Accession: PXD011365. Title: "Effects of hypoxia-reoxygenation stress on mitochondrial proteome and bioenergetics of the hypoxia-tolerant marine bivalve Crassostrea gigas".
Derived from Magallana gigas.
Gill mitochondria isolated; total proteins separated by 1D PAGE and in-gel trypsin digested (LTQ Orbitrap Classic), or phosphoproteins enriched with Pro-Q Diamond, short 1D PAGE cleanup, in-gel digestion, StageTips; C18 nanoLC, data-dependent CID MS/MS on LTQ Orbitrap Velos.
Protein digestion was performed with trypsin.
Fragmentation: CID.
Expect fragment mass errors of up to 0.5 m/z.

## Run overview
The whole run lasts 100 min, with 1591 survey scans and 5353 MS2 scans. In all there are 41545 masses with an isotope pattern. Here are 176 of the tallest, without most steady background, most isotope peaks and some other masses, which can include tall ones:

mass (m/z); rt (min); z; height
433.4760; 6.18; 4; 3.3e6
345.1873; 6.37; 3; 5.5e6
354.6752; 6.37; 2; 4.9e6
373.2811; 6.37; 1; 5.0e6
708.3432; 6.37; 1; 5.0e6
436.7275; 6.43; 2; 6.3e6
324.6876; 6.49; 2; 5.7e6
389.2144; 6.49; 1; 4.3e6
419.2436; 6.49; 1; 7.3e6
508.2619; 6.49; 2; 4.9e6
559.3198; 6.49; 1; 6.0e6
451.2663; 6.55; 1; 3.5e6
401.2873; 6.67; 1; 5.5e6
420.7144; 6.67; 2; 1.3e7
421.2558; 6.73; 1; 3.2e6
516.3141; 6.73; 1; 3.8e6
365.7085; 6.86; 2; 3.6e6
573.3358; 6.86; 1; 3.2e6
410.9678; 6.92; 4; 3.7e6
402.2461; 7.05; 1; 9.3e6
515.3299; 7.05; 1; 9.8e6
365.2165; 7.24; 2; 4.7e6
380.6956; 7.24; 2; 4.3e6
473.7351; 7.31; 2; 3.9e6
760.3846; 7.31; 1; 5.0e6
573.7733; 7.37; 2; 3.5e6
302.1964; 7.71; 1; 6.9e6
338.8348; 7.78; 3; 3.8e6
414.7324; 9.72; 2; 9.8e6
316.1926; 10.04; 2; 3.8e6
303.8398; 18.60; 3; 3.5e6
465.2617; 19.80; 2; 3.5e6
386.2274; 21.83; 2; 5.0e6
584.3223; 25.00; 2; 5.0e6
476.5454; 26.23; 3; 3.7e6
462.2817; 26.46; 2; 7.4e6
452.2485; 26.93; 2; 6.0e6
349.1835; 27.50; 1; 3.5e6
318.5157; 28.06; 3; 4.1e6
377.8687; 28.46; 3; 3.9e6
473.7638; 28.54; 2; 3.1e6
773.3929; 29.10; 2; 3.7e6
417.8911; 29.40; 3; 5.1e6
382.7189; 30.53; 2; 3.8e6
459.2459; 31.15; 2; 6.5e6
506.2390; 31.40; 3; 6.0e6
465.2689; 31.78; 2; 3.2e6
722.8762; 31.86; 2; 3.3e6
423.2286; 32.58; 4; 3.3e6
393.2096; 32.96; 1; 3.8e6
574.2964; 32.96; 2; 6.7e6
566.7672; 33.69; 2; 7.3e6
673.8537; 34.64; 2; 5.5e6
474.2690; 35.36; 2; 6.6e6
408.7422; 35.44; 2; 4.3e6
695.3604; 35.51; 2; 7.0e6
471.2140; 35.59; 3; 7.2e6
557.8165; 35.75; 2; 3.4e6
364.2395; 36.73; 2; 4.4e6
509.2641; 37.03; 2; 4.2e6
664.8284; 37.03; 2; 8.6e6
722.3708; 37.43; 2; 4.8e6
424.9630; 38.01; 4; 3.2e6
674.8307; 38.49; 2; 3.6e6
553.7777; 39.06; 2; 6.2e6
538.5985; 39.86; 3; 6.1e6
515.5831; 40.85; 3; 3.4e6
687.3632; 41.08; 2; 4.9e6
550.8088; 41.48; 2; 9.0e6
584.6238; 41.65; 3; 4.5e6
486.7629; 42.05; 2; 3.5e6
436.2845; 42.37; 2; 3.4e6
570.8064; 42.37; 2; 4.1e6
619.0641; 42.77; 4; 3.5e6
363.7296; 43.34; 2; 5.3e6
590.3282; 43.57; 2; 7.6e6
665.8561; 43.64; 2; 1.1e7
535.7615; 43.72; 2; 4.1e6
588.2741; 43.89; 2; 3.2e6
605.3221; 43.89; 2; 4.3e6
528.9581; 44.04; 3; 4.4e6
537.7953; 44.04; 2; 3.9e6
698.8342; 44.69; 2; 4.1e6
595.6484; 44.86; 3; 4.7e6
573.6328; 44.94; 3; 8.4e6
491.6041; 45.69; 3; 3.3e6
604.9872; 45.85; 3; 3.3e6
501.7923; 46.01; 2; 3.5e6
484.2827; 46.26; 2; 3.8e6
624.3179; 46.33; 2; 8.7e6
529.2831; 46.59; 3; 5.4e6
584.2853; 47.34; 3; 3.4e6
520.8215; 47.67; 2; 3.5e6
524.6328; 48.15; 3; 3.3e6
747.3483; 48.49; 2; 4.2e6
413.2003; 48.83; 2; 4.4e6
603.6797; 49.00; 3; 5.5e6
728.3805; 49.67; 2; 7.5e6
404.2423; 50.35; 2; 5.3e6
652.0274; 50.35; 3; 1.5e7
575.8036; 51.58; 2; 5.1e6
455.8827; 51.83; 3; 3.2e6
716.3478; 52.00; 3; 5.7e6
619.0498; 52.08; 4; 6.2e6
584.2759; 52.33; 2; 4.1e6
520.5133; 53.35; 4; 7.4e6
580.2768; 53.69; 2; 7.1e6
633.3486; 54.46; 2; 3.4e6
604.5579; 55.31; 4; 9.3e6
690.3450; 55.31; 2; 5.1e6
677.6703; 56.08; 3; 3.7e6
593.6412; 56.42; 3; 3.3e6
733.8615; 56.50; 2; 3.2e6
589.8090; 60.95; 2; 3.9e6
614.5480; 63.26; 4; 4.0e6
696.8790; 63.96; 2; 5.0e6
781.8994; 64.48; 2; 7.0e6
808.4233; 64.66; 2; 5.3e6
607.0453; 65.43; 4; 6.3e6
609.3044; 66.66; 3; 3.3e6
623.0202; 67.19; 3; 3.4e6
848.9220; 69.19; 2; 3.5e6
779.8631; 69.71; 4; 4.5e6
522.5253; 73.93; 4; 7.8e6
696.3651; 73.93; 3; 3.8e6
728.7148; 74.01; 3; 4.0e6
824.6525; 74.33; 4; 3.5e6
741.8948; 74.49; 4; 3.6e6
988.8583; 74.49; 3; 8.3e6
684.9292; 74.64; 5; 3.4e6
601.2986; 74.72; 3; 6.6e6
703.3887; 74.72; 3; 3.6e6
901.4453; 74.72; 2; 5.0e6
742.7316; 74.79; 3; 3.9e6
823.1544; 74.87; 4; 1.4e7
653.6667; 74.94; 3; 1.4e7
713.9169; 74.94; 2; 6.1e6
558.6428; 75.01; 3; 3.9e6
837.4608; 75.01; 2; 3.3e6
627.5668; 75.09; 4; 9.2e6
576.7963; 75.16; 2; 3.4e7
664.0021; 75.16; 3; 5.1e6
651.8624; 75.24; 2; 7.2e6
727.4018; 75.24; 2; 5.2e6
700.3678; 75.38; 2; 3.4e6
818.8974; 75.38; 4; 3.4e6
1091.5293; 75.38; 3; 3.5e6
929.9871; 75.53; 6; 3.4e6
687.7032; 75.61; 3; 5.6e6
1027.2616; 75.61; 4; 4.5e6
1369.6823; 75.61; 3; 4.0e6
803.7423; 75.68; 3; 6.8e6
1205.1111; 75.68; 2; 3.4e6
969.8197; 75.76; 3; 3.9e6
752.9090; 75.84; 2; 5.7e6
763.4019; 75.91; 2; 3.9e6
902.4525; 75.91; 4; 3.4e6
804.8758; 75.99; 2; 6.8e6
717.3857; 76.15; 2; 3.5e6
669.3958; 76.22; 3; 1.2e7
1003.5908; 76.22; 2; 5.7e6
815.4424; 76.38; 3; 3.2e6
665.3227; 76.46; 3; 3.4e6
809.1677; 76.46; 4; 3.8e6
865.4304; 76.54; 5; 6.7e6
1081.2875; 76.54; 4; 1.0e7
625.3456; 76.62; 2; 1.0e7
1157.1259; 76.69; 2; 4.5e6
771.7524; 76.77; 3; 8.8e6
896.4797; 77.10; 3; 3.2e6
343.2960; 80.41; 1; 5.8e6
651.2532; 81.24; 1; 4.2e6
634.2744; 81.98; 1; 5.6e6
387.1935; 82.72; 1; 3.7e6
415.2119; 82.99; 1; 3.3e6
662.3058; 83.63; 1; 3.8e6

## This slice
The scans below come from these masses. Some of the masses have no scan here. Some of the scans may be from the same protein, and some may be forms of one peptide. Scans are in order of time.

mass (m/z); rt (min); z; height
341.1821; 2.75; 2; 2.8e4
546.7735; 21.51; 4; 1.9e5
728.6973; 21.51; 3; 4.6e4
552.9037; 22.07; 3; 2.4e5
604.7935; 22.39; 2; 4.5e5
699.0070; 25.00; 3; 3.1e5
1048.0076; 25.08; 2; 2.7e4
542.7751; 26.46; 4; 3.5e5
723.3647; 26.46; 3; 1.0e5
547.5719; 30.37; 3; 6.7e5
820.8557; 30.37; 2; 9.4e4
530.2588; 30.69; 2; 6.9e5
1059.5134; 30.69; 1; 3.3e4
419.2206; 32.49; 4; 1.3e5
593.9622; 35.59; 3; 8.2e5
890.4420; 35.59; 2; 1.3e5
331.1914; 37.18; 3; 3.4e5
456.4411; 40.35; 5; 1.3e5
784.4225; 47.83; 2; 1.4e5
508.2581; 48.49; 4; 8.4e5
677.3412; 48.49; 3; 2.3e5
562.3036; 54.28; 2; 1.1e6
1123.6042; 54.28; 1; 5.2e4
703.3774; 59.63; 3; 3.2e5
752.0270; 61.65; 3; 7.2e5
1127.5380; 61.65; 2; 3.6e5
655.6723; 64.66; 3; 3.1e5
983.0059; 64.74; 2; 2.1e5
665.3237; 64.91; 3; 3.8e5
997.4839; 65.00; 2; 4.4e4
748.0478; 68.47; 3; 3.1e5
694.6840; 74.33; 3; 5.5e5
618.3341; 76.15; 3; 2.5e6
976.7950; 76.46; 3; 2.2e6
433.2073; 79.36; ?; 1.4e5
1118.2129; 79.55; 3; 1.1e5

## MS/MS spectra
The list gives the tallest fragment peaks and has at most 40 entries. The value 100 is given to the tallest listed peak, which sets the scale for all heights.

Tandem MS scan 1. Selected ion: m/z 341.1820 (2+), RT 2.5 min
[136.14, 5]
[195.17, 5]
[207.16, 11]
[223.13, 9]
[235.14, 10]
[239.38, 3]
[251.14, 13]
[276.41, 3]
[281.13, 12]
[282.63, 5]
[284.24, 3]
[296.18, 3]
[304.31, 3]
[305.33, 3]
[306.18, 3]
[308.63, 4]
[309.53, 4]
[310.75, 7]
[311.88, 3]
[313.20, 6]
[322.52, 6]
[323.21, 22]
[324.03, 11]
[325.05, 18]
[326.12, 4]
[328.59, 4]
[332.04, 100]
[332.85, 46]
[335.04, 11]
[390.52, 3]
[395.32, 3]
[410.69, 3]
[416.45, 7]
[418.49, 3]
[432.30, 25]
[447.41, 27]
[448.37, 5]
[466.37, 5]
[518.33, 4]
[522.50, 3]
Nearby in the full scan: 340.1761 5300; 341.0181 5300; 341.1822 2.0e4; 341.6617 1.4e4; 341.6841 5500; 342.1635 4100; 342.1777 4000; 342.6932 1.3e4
Assignment: unknown

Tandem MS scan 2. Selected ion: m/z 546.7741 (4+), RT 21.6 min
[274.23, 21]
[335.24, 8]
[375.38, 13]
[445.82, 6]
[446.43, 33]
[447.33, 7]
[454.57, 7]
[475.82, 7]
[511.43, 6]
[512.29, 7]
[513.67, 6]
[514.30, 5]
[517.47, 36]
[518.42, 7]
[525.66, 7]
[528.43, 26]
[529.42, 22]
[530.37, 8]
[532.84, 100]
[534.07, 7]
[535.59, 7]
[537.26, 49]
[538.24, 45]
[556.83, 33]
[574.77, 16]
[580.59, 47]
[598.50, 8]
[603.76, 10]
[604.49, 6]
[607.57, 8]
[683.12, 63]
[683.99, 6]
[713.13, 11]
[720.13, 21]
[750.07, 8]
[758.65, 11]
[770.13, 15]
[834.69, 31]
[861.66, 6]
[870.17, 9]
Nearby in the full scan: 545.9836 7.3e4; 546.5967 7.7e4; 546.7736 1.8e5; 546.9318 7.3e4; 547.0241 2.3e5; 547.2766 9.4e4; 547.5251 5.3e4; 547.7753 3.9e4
Assignment: SKQEPVGDKPM(+15.99)PNNEAASIR (confidence 0.90)
Annotation:
375.38: y3 +SIR
446.43: y4 +A
517.47: y5 +A
758.65: y14^2
607.57: b11^2
713.13: b13^2 +PN
770.13: b14^2 +N
834.69: b15^2 +E
556.83: b15^3
870.17: b16^2 +A
580.59: b16^3
447.33: y4 isotope
518.42: y5 isotope

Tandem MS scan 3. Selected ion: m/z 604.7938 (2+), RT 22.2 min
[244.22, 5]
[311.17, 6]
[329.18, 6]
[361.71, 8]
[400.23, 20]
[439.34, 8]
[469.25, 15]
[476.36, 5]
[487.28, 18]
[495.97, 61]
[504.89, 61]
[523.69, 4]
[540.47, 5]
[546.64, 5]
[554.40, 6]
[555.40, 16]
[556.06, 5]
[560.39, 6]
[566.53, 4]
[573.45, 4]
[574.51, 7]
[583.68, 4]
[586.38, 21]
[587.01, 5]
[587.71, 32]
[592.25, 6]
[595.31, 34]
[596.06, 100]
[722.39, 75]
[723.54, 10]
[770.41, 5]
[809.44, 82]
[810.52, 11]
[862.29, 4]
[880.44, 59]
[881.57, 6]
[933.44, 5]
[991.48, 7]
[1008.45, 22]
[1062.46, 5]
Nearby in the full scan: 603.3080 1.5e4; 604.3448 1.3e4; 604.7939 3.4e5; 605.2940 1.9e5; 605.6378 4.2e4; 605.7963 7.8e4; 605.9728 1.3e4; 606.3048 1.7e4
Assignment: VTQASPADYEK (confidence 0.99)
Annotation:
439.34: y3 +YEK
554.40: y4 +D
722.39: y6 +PA
361.71: y6^2
809.44: y7 +S
880.44: y8 +A
1008.45: y9 +Q
504.89: y9^2
555.40: y10^2 +T
329.18: b3 +VTQ
400.23: b4 +A
487.28: b5 +S
770.41: b8 +PAD
933.44: b9 +Y
1062.46: b10 +E
991.48: y9-NH3
495.97: y9-H2O^2
311.17: b3-H2O
469.25: b5-H2O
596.06: precursor-H2O^2
723.54: y6 isotope
810.52: y7 isotope
881.57: y8 isotope

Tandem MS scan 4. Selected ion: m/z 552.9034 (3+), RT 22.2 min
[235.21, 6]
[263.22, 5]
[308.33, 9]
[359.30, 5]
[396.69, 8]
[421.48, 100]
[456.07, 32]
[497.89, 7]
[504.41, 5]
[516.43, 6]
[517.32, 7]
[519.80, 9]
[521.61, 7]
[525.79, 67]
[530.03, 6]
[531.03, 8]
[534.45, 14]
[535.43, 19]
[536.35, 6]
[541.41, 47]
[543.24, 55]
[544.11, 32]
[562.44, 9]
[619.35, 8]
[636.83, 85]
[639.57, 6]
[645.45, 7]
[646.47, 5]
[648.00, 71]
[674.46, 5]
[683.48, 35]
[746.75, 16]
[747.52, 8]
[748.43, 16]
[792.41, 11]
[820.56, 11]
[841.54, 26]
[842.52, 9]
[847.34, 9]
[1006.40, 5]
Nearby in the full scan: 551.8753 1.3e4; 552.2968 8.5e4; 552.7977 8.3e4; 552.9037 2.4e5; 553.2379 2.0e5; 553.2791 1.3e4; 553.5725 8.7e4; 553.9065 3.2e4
Assignment: QYAGNEM(+15.99)VDEGYHK (confidence 0.99)
Annotation:
504.41: y4
748.43: y6 +DE
847.34: y7 +V
497.89: y8^2 +M(+15.99)
562.44: y9^2 +E
619.35: y10^2 +N
648.00: y11^2 +G
683.48: y12^2 +A
456.07: y12^3
534.45: b5
674.46: y12-H2O^2
516.43: b5-H2O
517.32: b5-NH3
645.45: b6-H2O
792.41: b7-H2O
396.69: b7-H2O^2
1006.40: b9-H2O
746.75: b13-H2O^2

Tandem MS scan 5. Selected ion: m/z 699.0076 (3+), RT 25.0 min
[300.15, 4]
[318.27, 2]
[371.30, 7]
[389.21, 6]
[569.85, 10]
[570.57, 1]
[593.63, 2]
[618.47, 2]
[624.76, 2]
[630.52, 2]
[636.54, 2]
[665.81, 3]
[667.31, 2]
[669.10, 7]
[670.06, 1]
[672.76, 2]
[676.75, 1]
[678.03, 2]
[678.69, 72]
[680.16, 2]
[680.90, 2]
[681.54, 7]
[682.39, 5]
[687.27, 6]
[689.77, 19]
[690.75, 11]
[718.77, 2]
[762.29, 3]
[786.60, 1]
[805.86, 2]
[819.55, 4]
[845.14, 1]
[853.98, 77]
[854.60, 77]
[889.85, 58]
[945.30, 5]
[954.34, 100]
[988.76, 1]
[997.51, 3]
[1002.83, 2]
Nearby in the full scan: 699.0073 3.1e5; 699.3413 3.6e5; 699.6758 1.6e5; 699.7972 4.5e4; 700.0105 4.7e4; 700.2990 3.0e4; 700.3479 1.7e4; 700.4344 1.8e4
Assignment: TSEAPSSVTTTTEEEKGNVK (confidence 0.90)
Annotation:
669.10: y12^2
853.98: y16^2
569.85: y16^3
889.85: y17^2 +A
954.34: y18^2 +E
997.51: y19^2 +S
389.21: b4
300.15: b3-H2O

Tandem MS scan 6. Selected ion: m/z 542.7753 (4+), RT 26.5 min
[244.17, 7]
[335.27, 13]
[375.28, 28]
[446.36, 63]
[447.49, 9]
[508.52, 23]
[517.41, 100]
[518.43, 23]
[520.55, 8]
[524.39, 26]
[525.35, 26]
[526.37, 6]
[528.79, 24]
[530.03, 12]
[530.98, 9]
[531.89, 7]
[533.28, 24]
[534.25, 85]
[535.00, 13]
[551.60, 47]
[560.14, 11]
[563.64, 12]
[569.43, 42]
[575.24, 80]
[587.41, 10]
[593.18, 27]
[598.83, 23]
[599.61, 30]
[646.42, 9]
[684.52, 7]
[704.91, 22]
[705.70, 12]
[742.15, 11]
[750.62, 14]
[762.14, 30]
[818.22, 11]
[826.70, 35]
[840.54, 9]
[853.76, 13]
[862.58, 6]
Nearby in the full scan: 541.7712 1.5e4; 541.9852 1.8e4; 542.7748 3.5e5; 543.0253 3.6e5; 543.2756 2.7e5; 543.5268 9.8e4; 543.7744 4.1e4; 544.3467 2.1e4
Compared with scan 2, this peptide measures about 16.00 Da lighter. Shared peaks include that scan's y3, y4 and y5. Moved by the same mass, divided by the ion's charge: scan 2's b11^2 to 599.61, b13^2 to 704.91, b14^2 to 762.14, b15^2 to 826.70, b16^3 to 575.24.
Assignment: SKQEPVGDKPMPNNEAASIR (confidence 0.90)
Annotation:
375.28: y3 +SIR
446.36: y4 +A
517.41: y5 +A
646.42: y6 +E
750.62: y14^2
335.27: b6^2
534.25: b10^2
599.61: b11^2 +M
704.91: b13^2 +PN
762.14: b14^2 +N
508.52: b14^3
826.70: b15^2 +E
575.24: b16^3 +A
551.60: b15^3 or y10^2
447.49: y4 isotope
518.43: y5 isotope

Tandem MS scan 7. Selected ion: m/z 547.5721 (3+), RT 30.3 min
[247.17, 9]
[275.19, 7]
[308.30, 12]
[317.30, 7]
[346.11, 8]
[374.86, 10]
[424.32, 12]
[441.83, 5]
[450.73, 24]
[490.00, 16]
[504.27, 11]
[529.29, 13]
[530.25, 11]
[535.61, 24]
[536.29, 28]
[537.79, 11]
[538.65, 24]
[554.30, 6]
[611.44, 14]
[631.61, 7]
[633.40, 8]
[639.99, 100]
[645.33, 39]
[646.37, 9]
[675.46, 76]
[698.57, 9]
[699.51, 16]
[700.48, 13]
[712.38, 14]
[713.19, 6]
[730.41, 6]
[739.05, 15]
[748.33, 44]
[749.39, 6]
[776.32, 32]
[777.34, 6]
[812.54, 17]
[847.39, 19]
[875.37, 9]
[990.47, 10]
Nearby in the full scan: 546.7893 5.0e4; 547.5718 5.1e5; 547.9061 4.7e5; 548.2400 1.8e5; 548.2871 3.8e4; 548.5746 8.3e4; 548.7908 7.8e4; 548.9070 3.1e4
Compared with scan 4, the neutral mass is about 15.99 Da lighter. Recurring here: that scan's y4, y6 and y7. Moved by the same mass, divided by the ion's charge: scan 4's y8^2 to 490.00, y9^2 to 554.30, y10^2 to 611.44, y11^2 to 639.99, y12^2 to 675.46.
Assignment: QYAGNEMVDEGYHK (confidence 0.99)
Annotation:
504.27: y4
633.40: y5 +E
317.30: y5^2
748.33: y6 +D
374.86: y6^2
847.39: y7 +V
424.32: y7^2
490.00: y8^2 +M
554.30: y9^2 +E
611.44: y10^2 +N
639.99: y11^2 +G
675.46: y12^2 +A
450.73: y12^3
730.41: y6-H2O
275.19: b2-NH3
346.11: b3-NH3
645.33: b6-H2O
776.32: b7-H2O
875.37: b8-H2O
990.47: b9-H2O
739.05: b13-H2O^2
646.37: b6-H2O isotope
749.39: y6 isotope
777.34: b7-H2O isotope

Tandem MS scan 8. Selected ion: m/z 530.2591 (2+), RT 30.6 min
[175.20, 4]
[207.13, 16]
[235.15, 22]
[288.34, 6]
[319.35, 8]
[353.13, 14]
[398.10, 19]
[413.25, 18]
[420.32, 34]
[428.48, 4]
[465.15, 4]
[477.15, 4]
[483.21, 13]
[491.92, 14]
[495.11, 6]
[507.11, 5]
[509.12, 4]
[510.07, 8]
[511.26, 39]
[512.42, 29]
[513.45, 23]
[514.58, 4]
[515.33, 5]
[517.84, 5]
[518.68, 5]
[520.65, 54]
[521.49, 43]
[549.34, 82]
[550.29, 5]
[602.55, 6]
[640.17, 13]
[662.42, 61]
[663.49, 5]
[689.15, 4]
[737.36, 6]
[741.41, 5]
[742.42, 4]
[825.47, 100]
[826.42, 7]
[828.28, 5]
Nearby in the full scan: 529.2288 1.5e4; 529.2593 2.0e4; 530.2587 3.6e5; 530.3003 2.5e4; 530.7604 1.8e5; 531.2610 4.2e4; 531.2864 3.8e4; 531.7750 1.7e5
Assignment: YAYIETSGR (confidence 0.99)
Annotation:
175.20: y1 +R
319.35: y3 +SG
420.32: y4 +T
549.34: y5 +E
662.42: y6 +I
825.47: y7 +Y
413.25: y7^2
235.15: b2 +YA
398.10: b3 +Y
511.26: b4 +I
741.41: b6 +ET
828.28: b7 +S
207.13: a2
550.29: y5 isotope
663.49: y6 isotope
826.42: y7 isotope

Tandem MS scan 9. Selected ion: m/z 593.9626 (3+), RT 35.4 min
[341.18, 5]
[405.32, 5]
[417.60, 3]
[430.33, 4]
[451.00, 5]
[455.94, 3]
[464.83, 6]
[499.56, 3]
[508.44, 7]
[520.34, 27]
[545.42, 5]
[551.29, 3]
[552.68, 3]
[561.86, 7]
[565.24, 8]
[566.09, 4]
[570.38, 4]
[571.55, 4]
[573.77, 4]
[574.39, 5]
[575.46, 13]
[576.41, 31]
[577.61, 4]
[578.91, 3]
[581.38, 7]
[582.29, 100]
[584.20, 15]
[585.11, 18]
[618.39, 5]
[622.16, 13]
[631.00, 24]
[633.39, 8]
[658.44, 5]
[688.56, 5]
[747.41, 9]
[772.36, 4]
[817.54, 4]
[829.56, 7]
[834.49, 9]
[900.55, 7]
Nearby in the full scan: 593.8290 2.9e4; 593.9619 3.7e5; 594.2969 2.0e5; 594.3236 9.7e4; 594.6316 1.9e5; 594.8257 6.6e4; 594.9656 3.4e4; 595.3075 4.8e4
Assignment: KSDTLLNSSSNLDTER (confidence 0.99)
Annotation:
405.32: y3 +TER
520.34: y4 +D
633.39: y5 +L
747.41: y6 +N
834.49: y7 +S
561.86: y10^2 +NSS
618.39: y11^2 +L
545.42: b5
658.44: b6 +L
430.33: b8^2 +NS
574.39: b11^2 +SSN
631.00: b12^2 +L
688.56: b13^2 +D
622.16: b12-H2O^2

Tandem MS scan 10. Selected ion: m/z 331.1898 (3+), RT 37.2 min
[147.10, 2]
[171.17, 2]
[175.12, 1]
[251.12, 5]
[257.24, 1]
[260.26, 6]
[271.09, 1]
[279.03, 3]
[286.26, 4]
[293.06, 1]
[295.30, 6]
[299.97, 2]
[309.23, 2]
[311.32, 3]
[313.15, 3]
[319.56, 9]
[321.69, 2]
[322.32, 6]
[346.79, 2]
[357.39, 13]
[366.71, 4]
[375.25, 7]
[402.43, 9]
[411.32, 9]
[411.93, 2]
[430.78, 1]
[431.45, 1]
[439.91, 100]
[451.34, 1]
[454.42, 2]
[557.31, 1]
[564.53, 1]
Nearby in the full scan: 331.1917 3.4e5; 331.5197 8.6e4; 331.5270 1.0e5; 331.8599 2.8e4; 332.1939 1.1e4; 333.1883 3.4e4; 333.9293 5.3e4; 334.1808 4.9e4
Assignment: LGEKLEFR (confidence 0.95)
Annotation:
322.32: y2 +FR
411.32: y6^2
439.91: y7^2 +G
402.43: y6-H2O^2

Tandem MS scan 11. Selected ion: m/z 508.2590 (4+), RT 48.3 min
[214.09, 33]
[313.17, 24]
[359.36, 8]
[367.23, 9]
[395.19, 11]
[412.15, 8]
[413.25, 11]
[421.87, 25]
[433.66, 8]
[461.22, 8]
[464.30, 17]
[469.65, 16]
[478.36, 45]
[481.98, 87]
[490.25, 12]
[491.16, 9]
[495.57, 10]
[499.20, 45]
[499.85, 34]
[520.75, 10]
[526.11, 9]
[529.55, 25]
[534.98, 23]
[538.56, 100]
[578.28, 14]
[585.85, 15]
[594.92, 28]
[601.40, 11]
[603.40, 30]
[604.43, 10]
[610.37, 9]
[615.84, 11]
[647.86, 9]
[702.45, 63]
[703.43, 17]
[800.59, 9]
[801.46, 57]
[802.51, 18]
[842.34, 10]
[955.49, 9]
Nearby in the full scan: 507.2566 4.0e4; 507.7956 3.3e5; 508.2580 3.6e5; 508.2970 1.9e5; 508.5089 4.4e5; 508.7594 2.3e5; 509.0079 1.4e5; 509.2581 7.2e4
Assignment: ANDHFEQLLTKYPNSPR (confidence 0.90)
Annotation:
367.23: y6^2
481.98: y8^2 +TK
538.56: y9^2 +L
594.92: y10^2 +L
615.84: y15^3
842.34: b7
421.87: b7^2
955.49: b8 +L
478.36: b8^2
534.98: b9^2 +L

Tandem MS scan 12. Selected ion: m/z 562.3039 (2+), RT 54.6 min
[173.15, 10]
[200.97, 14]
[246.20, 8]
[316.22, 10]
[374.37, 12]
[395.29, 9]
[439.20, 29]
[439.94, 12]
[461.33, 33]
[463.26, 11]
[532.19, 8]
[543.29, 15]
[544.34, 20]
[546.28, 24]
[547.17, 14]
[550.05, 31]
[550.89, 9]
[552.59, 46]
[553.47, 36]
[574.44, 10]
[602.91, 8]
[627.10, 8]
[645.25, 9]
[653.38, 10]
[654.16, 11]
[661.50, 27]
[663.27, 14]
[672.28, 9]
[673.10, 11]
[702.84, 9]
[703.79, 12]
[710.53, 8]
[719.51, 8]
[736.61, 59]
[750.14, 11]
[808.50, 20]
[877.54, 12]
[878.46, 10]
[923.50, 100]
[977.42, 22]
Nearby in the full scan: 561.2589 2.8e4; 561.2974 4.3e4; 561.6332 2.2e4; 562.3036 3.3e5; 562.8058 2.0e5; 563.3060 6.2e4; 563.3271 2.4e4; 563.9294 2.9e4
Assignment: SIDFSLSQVK (confidence 0.99)
Annotation:
246.20: y2 +VK
374.37: y3 +Q
461.33: y4 +S
574.44: y5 +L
661.50: y6 +S
808.50: y7 +F
923.50: y8 +D
200.97: b2 +SI
316.22: b3 +D
463.26: b4 +F
550.05: b5 +S
663.27: b6 +L
977.42: b9 +SQV
532.19: b5-H2O
645.25: b6-H2O
173.15: a2
550.89: b5 isotope

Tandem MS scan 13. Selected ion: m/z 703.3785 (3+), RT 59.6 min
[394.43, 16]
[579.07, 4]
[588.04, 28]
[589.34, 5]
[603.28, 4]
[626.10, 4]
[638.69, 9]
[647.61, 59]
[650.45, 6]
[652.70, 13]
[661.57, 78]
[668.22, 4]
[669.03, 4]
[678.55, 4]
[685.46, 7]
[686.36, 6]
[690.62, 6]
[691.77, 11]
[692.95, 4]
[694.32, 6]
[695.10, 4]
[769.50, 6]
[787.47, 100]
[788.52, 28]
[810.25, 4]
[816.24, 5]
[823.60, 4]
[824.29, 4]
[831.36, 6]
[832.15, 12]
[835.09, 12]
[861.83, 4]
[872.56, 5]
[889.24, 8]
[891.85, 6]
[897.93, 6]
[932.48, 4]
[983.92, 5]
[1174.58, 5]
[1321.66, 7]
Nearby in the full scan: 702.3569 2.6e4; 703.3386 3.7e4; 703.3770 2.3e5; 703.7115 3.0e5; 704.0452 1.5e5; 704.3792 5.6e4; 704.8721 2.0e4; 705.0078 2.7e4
Assignment: AAATYQNLVNKFPSDITVR (confidence 0.99)
Annotation:
603.28: y5
787.47: y7 +PS
394.43: y7^2
638.69: y11^2
932.48: b9
1174.58: b11 +NK
588.04: b11^2
1321.66: b12 +F
661.57: b12^2
769.50: y7-H2O
652.70: b12-H2O^2
788.52: y7 isotope

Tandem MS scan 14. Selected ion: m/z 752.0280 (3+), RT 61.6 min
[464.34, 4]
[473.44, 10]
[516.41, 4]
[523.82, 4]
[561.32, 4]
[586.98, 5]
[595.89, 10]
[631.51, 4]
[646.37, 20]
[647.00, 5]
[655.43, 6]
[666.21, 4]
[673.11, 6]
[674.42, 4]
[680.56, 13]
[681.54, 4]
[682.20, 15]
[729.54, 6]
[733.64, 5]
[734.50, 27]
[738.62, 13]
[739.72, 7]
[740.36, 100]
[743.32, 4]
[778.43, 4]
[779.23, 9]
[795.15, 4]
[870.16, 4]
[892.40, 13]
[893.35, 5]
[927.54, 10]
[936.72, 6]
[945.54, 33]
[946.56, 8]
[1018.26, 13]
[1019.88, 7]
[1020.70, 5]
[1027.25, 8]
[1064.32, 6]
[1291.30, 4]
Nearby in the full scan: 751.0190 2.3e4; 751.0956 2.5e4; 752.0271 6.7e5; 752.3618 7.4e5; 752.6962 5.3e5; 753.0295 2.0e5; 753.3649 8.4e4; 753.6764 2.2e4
Assignment: NSYDWIITAGSTPSSGTGPSGAK (confidence 0.90)
Annotation:
516.41: y6
674.42: y8 +GT
473.44: y11^2 +PSS
523.82: y12^2 +T
631.51: y15^2 +AGS
682.20: y16^2 +T
795.15: y18^2 +II
1027.25: y21^2 +YDW
666.21: b5
779.23: b6 +I
892.40: b7 +I
1064.32: b9 +TA
655.43: b12^2 +GST
743.32: y9-H2O
646.37: b12-H2O^2
595.89: y14^2 or b11-H2O^2
738.62: y17^2 or b14-H2O^2
945.54: y20^2 or y11
893.35: b7 isotope

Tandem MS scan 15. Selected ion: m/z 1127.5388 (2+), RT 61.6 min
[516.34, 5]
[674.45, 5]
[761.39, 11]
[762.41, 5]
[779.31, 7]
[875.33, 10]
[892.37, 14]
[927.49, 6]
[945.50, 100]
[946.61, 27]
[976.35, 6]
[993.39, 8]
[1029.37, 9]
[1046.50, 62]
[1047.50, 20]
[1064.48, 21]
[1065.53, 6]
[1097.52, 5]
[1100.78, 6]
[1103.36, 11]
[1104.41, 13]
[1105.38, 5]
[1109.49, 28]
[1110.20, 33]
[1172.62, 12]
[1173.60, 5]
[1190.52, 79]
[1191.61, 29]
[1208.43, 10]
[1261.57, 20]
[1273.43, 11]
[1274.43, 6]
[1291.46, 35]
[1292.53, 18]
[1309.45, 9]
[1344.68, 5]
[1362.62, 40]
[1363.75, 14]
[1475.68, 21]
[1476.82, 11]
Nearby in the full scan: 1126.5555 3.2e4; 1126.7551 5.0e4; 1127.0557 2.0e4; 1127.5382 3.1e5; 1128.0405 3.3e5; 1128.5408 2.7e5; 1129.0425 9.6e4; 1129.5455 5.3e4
The same neutral mass as scan 14, at another charge and at about the same time. Shared peaks include scan 14's b6, b7, b9, y6 and y8.
Assignment: NSYDWIITAGSTPSSGTGPSGAK (confidence 0.90)
Annotation:
516.34: y6
674.45: y8 +GT
761.39: y9 +S
945.50: y11 +PS
1046.50: y12 +T
1190.52: y14 +GS
1261.57: y15 +A
1362.62: y16 +T
1475.68: y17 +I
779.31: b6
892.37: b7 +I
993.39: b8 +T
1064.48: b9 +A
1208.43: b11 +GS
1309.45: b12 +T
927.49: y11-H2O
1029.37: y12-NH3
1172.62: y14-H2O
1344.68: y16-H2O
875.33: b7-NH3
976.35: b8-NH3
1103.36: b10-H2O
1104.41: b10-NH3
946.61: y11 isotope
1065.53: b9 isotope
1105.38: b10-NH3 isotope
1191.61: y14 isotope
1363.75: y16 isotope
1476.82: y17 isotope

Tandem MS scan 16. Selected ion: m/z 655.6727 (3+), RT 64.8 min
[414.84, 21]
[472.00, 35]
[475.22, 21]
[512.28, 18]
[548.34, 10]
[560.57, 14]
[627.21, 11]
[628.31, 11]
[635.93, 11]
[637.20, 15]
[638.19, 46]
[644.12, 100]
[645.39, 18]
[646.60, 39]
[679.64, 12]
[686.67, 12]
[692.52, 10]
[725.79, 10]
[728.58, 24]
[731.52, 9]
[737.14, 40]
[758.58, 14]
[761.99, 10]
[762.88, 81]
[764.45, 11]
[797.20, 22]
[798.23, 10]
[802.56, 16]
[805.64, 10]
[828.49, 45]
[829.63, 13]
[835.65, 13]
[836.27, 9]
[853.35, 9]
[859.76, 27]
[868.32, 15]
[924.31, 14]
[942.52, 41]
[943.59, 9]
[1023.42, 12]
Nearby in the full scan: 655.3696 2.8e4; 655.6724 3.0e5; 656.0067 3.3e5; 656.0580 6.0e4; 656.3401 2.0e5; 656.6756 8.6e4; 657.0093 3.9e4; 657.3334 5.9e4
Assignment: ETYVTTDNVNPNLMLLK (confidence 0.99)
Annotation:
828.49: y7
414.84: y7^2
942.52: y8 +N
472.00: y8^2
635.93: y11^2 +DNV
686.67: y12^2 +T
737.14: y13^2 +T
868.32: y15^2 +YV
924.31: b8
1023.42: b9 +V
512.28: b9^2
797.20: b14^2
853.35: b15^2 +L
475.22: b4-H2O
731.52: y6 or b13^2
829.63: y7 isotope
943.59: y8 isotope

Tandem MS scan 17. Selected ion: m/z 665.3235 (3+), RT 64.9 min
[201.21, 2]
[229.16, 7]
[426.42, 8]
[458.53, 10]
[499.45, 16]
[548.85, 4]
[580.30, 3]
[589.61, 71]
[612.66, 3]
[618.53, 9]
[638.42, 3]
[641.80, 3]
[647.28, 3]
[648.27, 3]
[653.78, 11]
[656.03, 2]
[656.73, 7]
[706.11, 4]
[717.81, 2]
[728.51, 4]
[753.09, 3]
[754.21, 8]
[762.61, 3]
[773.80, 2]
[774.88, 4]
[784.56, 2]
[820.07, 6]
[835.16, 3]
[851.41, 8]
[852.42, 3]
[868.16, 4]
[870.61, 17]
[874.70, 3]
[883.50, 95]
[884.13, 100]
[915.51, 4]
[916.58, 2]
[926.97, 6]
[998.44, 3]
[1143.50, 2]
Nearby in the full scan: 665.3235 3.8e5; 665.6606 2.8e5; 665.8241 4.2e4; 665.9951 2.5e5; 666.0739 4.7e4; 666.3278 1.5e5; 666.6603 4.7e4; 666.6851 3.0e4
Assignment: VEPPKGWSFDPESYDLK (confidence 0.90)
Annotation:
754.21: y6
851.41: y7 +P
426.42: y7^2
835.16: y14^2
883.50: y15^2 +P
589.61: y15^3
229.16: b2 +VE
1143.50: b10
868.16: b15^2
915.51: b16-H2O^2
201.21: a2
580.30: a6
852.42: y7 isotope

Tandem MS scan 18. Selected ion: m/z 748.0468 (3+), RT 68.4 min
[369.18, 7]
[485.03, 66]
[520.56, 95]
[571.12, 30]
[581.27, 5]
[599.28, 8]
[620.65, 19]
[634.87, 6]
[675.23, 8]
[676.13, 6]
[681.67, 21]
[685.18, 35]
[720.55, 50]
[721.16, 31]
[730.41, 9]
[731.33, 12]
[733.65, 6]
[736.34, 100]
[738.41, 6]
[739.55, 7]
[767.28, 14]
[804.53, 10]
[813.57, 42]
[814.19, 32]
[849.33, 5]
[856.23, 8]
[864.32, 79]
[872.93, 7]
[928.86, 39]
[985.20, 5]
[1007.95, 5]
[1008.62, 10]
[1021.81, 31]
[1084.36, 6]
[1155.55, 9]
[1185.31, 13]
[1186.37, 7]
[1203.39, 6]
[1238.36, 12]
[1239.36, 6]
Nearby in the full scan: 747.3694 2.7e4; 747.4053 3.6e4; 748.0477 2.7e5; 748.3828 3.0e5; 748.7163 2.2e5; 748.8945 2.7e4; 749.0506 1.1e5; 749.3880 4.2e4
Assignment: EAWETWAEVTAPQRGEILR (confidence 0.99)
Annotation:
485.03: y8^2
520.56: y9^2 +A
571.12: y10^2 +T
620.65: y11^2 +V
685.18: y12^2 +E
720.55: y13^2 +A
813.57: y14^2 +W
864.32: y15^2 +T
928.86: y16^2 +E
1021.81: y17^2 +W
681.67: y17^3
1203.39: b10
804.53: y14-H2O^2
369.18: b3-H2O
599.28: b5-H2O
1084.36: b9-H2O

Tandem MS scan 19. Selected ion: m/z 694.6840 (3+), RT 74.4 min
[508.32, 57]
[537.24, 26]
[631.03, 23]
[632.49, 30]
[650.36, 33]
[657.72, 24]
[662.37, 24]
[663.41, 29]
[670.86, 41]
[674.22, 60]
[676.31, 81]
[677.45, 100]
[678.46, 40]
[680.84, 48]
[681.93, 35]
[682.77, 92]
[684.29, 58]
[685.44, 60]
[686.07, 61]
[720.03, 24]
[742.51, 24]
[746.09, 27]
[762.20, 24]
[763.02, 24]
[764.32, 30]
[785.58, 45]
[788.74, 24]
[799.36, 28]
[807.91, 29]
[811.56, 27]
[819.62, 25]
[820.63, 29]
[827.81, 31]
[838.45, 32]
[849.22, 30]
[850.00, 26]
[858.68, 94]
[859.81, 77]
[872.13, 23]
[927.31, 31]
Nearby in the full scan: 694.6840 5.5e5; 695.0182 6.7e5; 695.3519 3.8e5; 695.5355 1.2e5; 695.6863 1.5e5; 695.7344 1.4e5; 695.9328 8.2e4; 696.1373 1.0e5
Assignment: EVTVQNAPVMDITFSQFR (confidence 0.90)
Annotation:
537.24: y4
684.29: y5 +F
785.58: y6 +T
670.86: y11^2
827.81: y14^2 +QNA
927.31: y16^2 +TV
742.51: b7
764.32: b14-H2O^2
807.91: b15-H2O^2
872.13: b16-H2O^2

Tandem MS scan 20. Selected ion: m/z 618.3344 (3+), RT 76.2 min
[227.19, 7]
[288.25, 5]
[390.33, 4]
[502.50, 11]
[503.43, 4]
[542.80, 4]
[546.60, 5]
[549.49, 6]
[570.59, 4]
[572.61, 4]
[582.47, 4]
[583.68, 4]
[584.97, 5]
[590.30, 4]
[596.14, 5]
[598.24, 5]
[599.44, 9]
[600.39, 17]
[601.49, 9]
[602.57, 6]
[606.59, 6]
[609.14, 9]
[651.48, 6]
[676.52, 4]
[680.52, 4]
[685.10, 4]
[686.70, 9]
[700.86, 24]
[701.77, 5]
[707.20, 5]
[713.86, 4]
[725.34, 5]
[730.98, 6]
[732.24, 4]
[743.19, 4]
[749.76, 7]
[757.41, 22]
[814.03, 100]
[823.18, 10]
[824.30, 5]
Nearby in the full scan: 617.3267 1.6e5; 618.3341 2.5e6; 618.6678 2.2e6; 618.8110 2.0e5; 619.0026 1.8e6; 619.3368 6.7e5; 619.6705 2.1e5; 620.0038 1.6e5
Assignment: LILIVDFWHPDIDEK (confidence 0.90)
Annotation:
651.48: y10^2
700.86: y11^2 +V
757.41: y12^2 +I
814.03: y13^2 +L
227.19: b2 +LI
609.14: b10-H2O^2

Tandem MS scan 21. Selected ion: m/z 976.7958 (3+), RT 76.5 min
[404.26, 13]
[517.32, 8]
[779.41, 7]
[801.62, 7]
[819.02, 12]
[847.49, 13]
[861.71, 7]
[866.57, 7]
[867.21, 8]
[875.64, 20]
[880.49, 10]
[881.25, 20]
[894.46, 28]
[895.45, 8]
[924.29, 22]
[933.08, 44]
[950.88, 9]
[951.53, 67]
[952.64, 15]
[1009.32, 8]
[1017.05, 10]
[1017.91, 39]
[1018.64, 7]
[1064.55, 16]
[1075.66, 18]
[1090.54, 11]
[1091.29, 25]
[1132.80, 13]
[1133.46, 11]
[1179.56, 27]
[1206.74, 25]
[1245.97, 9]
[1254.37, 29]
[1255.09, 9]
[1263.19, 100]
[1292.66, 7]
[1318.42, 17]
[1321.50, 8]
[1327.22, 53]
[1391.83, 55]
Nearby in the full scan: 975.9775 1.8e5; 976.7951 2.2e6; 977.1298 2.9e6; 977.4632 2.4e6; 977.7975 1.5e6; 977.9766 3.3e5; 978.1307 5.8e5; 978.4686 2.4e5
Assignment: KDITNDEDYNISDLLDLGDDFIQEK (confidence 0.99)
Annotation:
404.26: y3 +QEK
517.32: y4 +I
779.41: y6 +DF
894.46: y7 +D
951.53: y8 +G
1064.55: y9 +L
1179.56: y10 +D
1292.66: y11 +L
1321.50: b11
819.02: b14^2 +SDL
875.64: b15^2 +L
933.08: b16^2 +D
1017.91: b18^2 +LG
1075.66: b19^2 +D
1133.46: b20^2 +D
1206.74: b21^2 +F
1263.19: b22^2 +I
1327.22: b23^2 +Q
1391.83: b24^2 +E
866.57: b15-H2O^2
1254.37: b22-H2O^2
1318.42: b23-H2O^2
895.45: y7 isotope
952.64: y8 isotope

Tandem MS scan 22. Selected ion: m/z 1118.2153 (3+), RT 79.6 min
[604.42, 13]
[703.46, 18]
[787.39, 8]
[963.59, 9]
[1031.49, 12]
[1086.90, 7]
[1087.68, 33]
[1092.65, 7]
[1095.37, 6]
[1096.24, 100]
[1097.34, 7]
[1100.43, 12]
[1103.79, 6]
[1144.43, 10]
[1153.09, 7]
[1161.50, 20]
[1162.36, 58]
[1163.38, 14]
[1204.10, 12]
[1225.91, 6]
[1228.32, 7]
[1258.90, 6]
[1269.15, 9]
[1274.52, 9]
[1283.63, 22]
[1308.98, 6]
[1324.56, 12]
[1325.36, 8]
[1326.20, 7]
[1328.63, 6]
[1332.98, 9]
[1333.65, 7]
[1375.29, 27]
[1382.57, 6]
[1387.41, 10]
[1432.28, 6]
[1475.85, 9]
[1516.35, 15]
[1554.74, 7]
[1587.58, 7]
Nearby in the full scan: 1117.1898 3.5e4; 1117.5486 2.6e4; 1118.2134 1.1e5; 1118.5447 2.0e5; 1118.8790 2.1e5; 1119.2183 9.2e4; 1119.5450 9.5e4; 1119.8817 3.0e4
Assignment: TFVQLVVDEMPGADSFDYFVEFLVNSVER (confidence 0.90)
Annotation:
604.42: y5
703.46: y6 +V
963.59: y8 +FL
1092.65: y9 +E
1096.24: y19^2
1161.50: y20^2 +M
1225.91: y21^2 +E
1283.63: y22^2 +D
1332.98: y23^2 +V
1382.57: y24^2 +V
787.39: b7
1031.49: b9 +DE
1162.36: b10 +M
1387.41: b13 +PGA
1269.15: b22^2
1375.29: b24^2 +LV
1432.28: b25^2 +N
1475.85: b26^2 +S
1086.90: y19-H2O^2
1274.52: y22-H2O^2
1144.43: b10-H2O
1516.35: b27-H2O^2
1324.56: y23-NH3^2 or y23-H2O^2
1163.38: b10 isotope

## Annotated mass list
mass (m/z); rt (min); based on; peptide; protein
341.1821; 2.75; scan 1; not assigned; -
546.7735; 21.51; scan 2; SKQEPVGDKPM(+15.99)PNNEAASIR; Uncharacterized protein (K1RDP7)
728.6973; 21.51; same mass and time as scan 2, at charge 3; SKQEPVGDKPM(+15.99)PNNEAASIR; Uncharacterized protein (K1RDP7)
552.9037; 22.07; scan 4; QYAGNEM(+15.99)VDEGYHK; Aspartyl/asparaginy/proline hydroxylase domain-containing protein (A0A8W8NGA4)
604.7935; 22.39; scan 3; VTQASPADYEK; aldehyde dehydrogenase (NAD(+)) (A0A8W8HYG4)
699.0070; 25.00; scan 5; TSEAPSSVTTTTEEEKGNVK; EF-hand domain-containing protein (A0A8W8JXS6)
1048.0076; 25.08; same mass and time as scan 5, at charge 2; TSEAPSSVTTTTEEEKGNVK; EF-hand domain-containing protein (A0A8W8JXS6)
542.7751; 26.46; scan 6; SKQEPVGDKPMPNNEAASIR; Uncharacterized protein (K1RDP7)
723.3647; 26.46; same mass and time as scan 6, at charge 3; SKQEPVGDKPMPNNEAASIR; Uncharacterized protein (K1RDP7)
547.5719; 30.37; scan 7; QYAGNEMVDEGYHK; Aspartyl/asparaginy/proline hydroxylase domain-containing protein (A0A8W8NGA4)
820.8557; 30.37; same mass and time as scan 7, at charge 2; QYAGNEMVDEGYHK; Aspartyl/asparaginy/proline hydroxylase domain-containing protein (A0A8W8NGA4)
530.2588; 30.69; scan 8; YAYIETSGR; Metalloendopeptidase (A0A8W8NU00)
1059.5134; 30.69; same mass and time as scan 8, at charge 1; YAYIETSGR; Metalloendopeptidase (A0A8W8NU00)
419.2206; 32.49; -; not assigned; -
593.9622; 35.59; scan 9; KSDTLLNSSSNLDTER; Uncharacterized protein (K1RDP7)
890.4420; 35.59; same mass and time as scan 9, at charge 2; KSDTLLNSSSNLDTER; Uncharacterized protein (K1RDP7)
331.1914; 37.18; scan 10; LGEKLEFR; Aspartyl/asparaginy/proline hydroxylase domain-containing protein (A0A8W8NGA4)
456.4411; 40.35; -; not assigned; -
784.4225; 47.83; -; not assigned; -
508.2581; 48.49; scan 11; ANDHFEQLLTKYPNSPR; Aspartyl/asparaginy/proline hydroxylase domain-containing protein (A0A8W8NGA4)
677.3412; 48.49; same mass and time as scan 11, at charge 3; ANDHFEQLLTKYPNSPR; Aspartyl/asparaginy/proline hydroxylase domain-containing protein (A0A8W8NGA4)
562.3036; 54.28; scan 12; SIDFSLSQVK; Uncharacterized protein (K1RDP7)
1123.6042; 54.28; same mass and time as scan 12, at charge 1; SIDFSLSQVK; Uncharacterized protein (K1RDP7)
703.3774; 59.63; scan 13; AAATYQNLVNKFPSDITVR; Aspartyl/asparaginy/proline hydroxylase domain-containing protein (A0A8W8NGA4)
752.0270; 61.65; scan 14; NSYDWIITAGSTPSSGTGPSGAK; Metalloendopeptidase (A0A8W8NU00)
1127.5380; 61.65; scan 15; NSYDWIITAGSTPSSGTGPSGAK; Metalloendopeptidase (A0A8W8NU00)
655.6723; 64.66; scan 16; ETYVTTDNVNPNLMLLK; Metalloendopeptidase (A0A8W8NU00)
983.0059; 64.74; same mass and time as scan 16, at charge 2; ETYVTTDNVNPNLMLLK; Metalloendopeptidase (A0A8W8NU00)
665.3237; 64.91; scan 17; VEPPKGWSFDPESYDLK; Nodal modulator 3 (K1Q4H2)
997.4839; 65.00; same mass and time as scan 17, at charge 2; VEPPKGWSFDPESYDLK; Nodal modulator 3 (K1Q4H2)
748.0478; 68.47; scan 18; EAWETWAEVTAPQRGEILR; aldehyde dehydrogenase (NAD(+)) (A0A8W8HYG4)
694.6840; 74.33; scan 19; EVTVQNAPVMDITFSQFR; Nodal modulator 3 (K1Q4H2)
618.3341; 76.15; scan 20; LILIVDFWHPDIDEK; Aspartyl/asparaginy/proline hydroxylase domain-containing protein (A0A8W8NGA4)
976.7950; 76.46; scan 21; KDITNDEDYNISDLLDLGDDFIQEK; Aspartyl/asparaginy/proline hydroxylase domain-containing protein (A0A8W8NGA4)
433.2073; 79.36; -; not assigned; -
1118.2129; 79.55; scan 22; TFVQLVVDEMPGADSFDYFVEFLVNSVER; EF-hand domain-containing protein (A0A8W8JXS6)

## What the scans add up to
- Scans 2, 6, 9 and 12: 3 peptides of Uncharacterized protein (CGI_10026212, K1RDP7, Magallana gigas). These scans cover residues 235-270 and 286-295 of its 722 residues.
- Scans 3 and 18: 2 peptides of aldehyde dehydrogenase (NAD(+)) (A0A8W8HYG4, Magallana gigas). These scans cover residues 79-89 and 96-114 of its 538 residues.
- Scans 4, 7, 10, 11, 13, 20 and 21: 6 peptides of Aspartyl/asparaginy/proline hydroxylase domain-containing protein (A0A8W8NGA4, Magallana gigas). These scans cover residues 75-88, 159-183, 188-204, 254-261, 267-285 and 565-579 of its 587 residues.
- Scans 5 and 22: 2 peptides of EF-hand domain-containing protein (A0A8W8JXS6, Magallana gigas). These scans cover residues 582-601 and 753-781 of its 1290 residues.
- Scans 8, 14, 15 and 16: 3 peptides of Metalloendopeptidase (A0A8W8NU00, Magallana gigas). These scans cover residues 454-470, 553-575 and 1043-1051 of its 1295 residues.
- Scans 17 and 19: 2 peptides of Nodal modulator 3 (CGI_10024118, K1Q4H2, Magallana gigas). These scans cover residues 219-235 and 611-628 of its 1316 residues.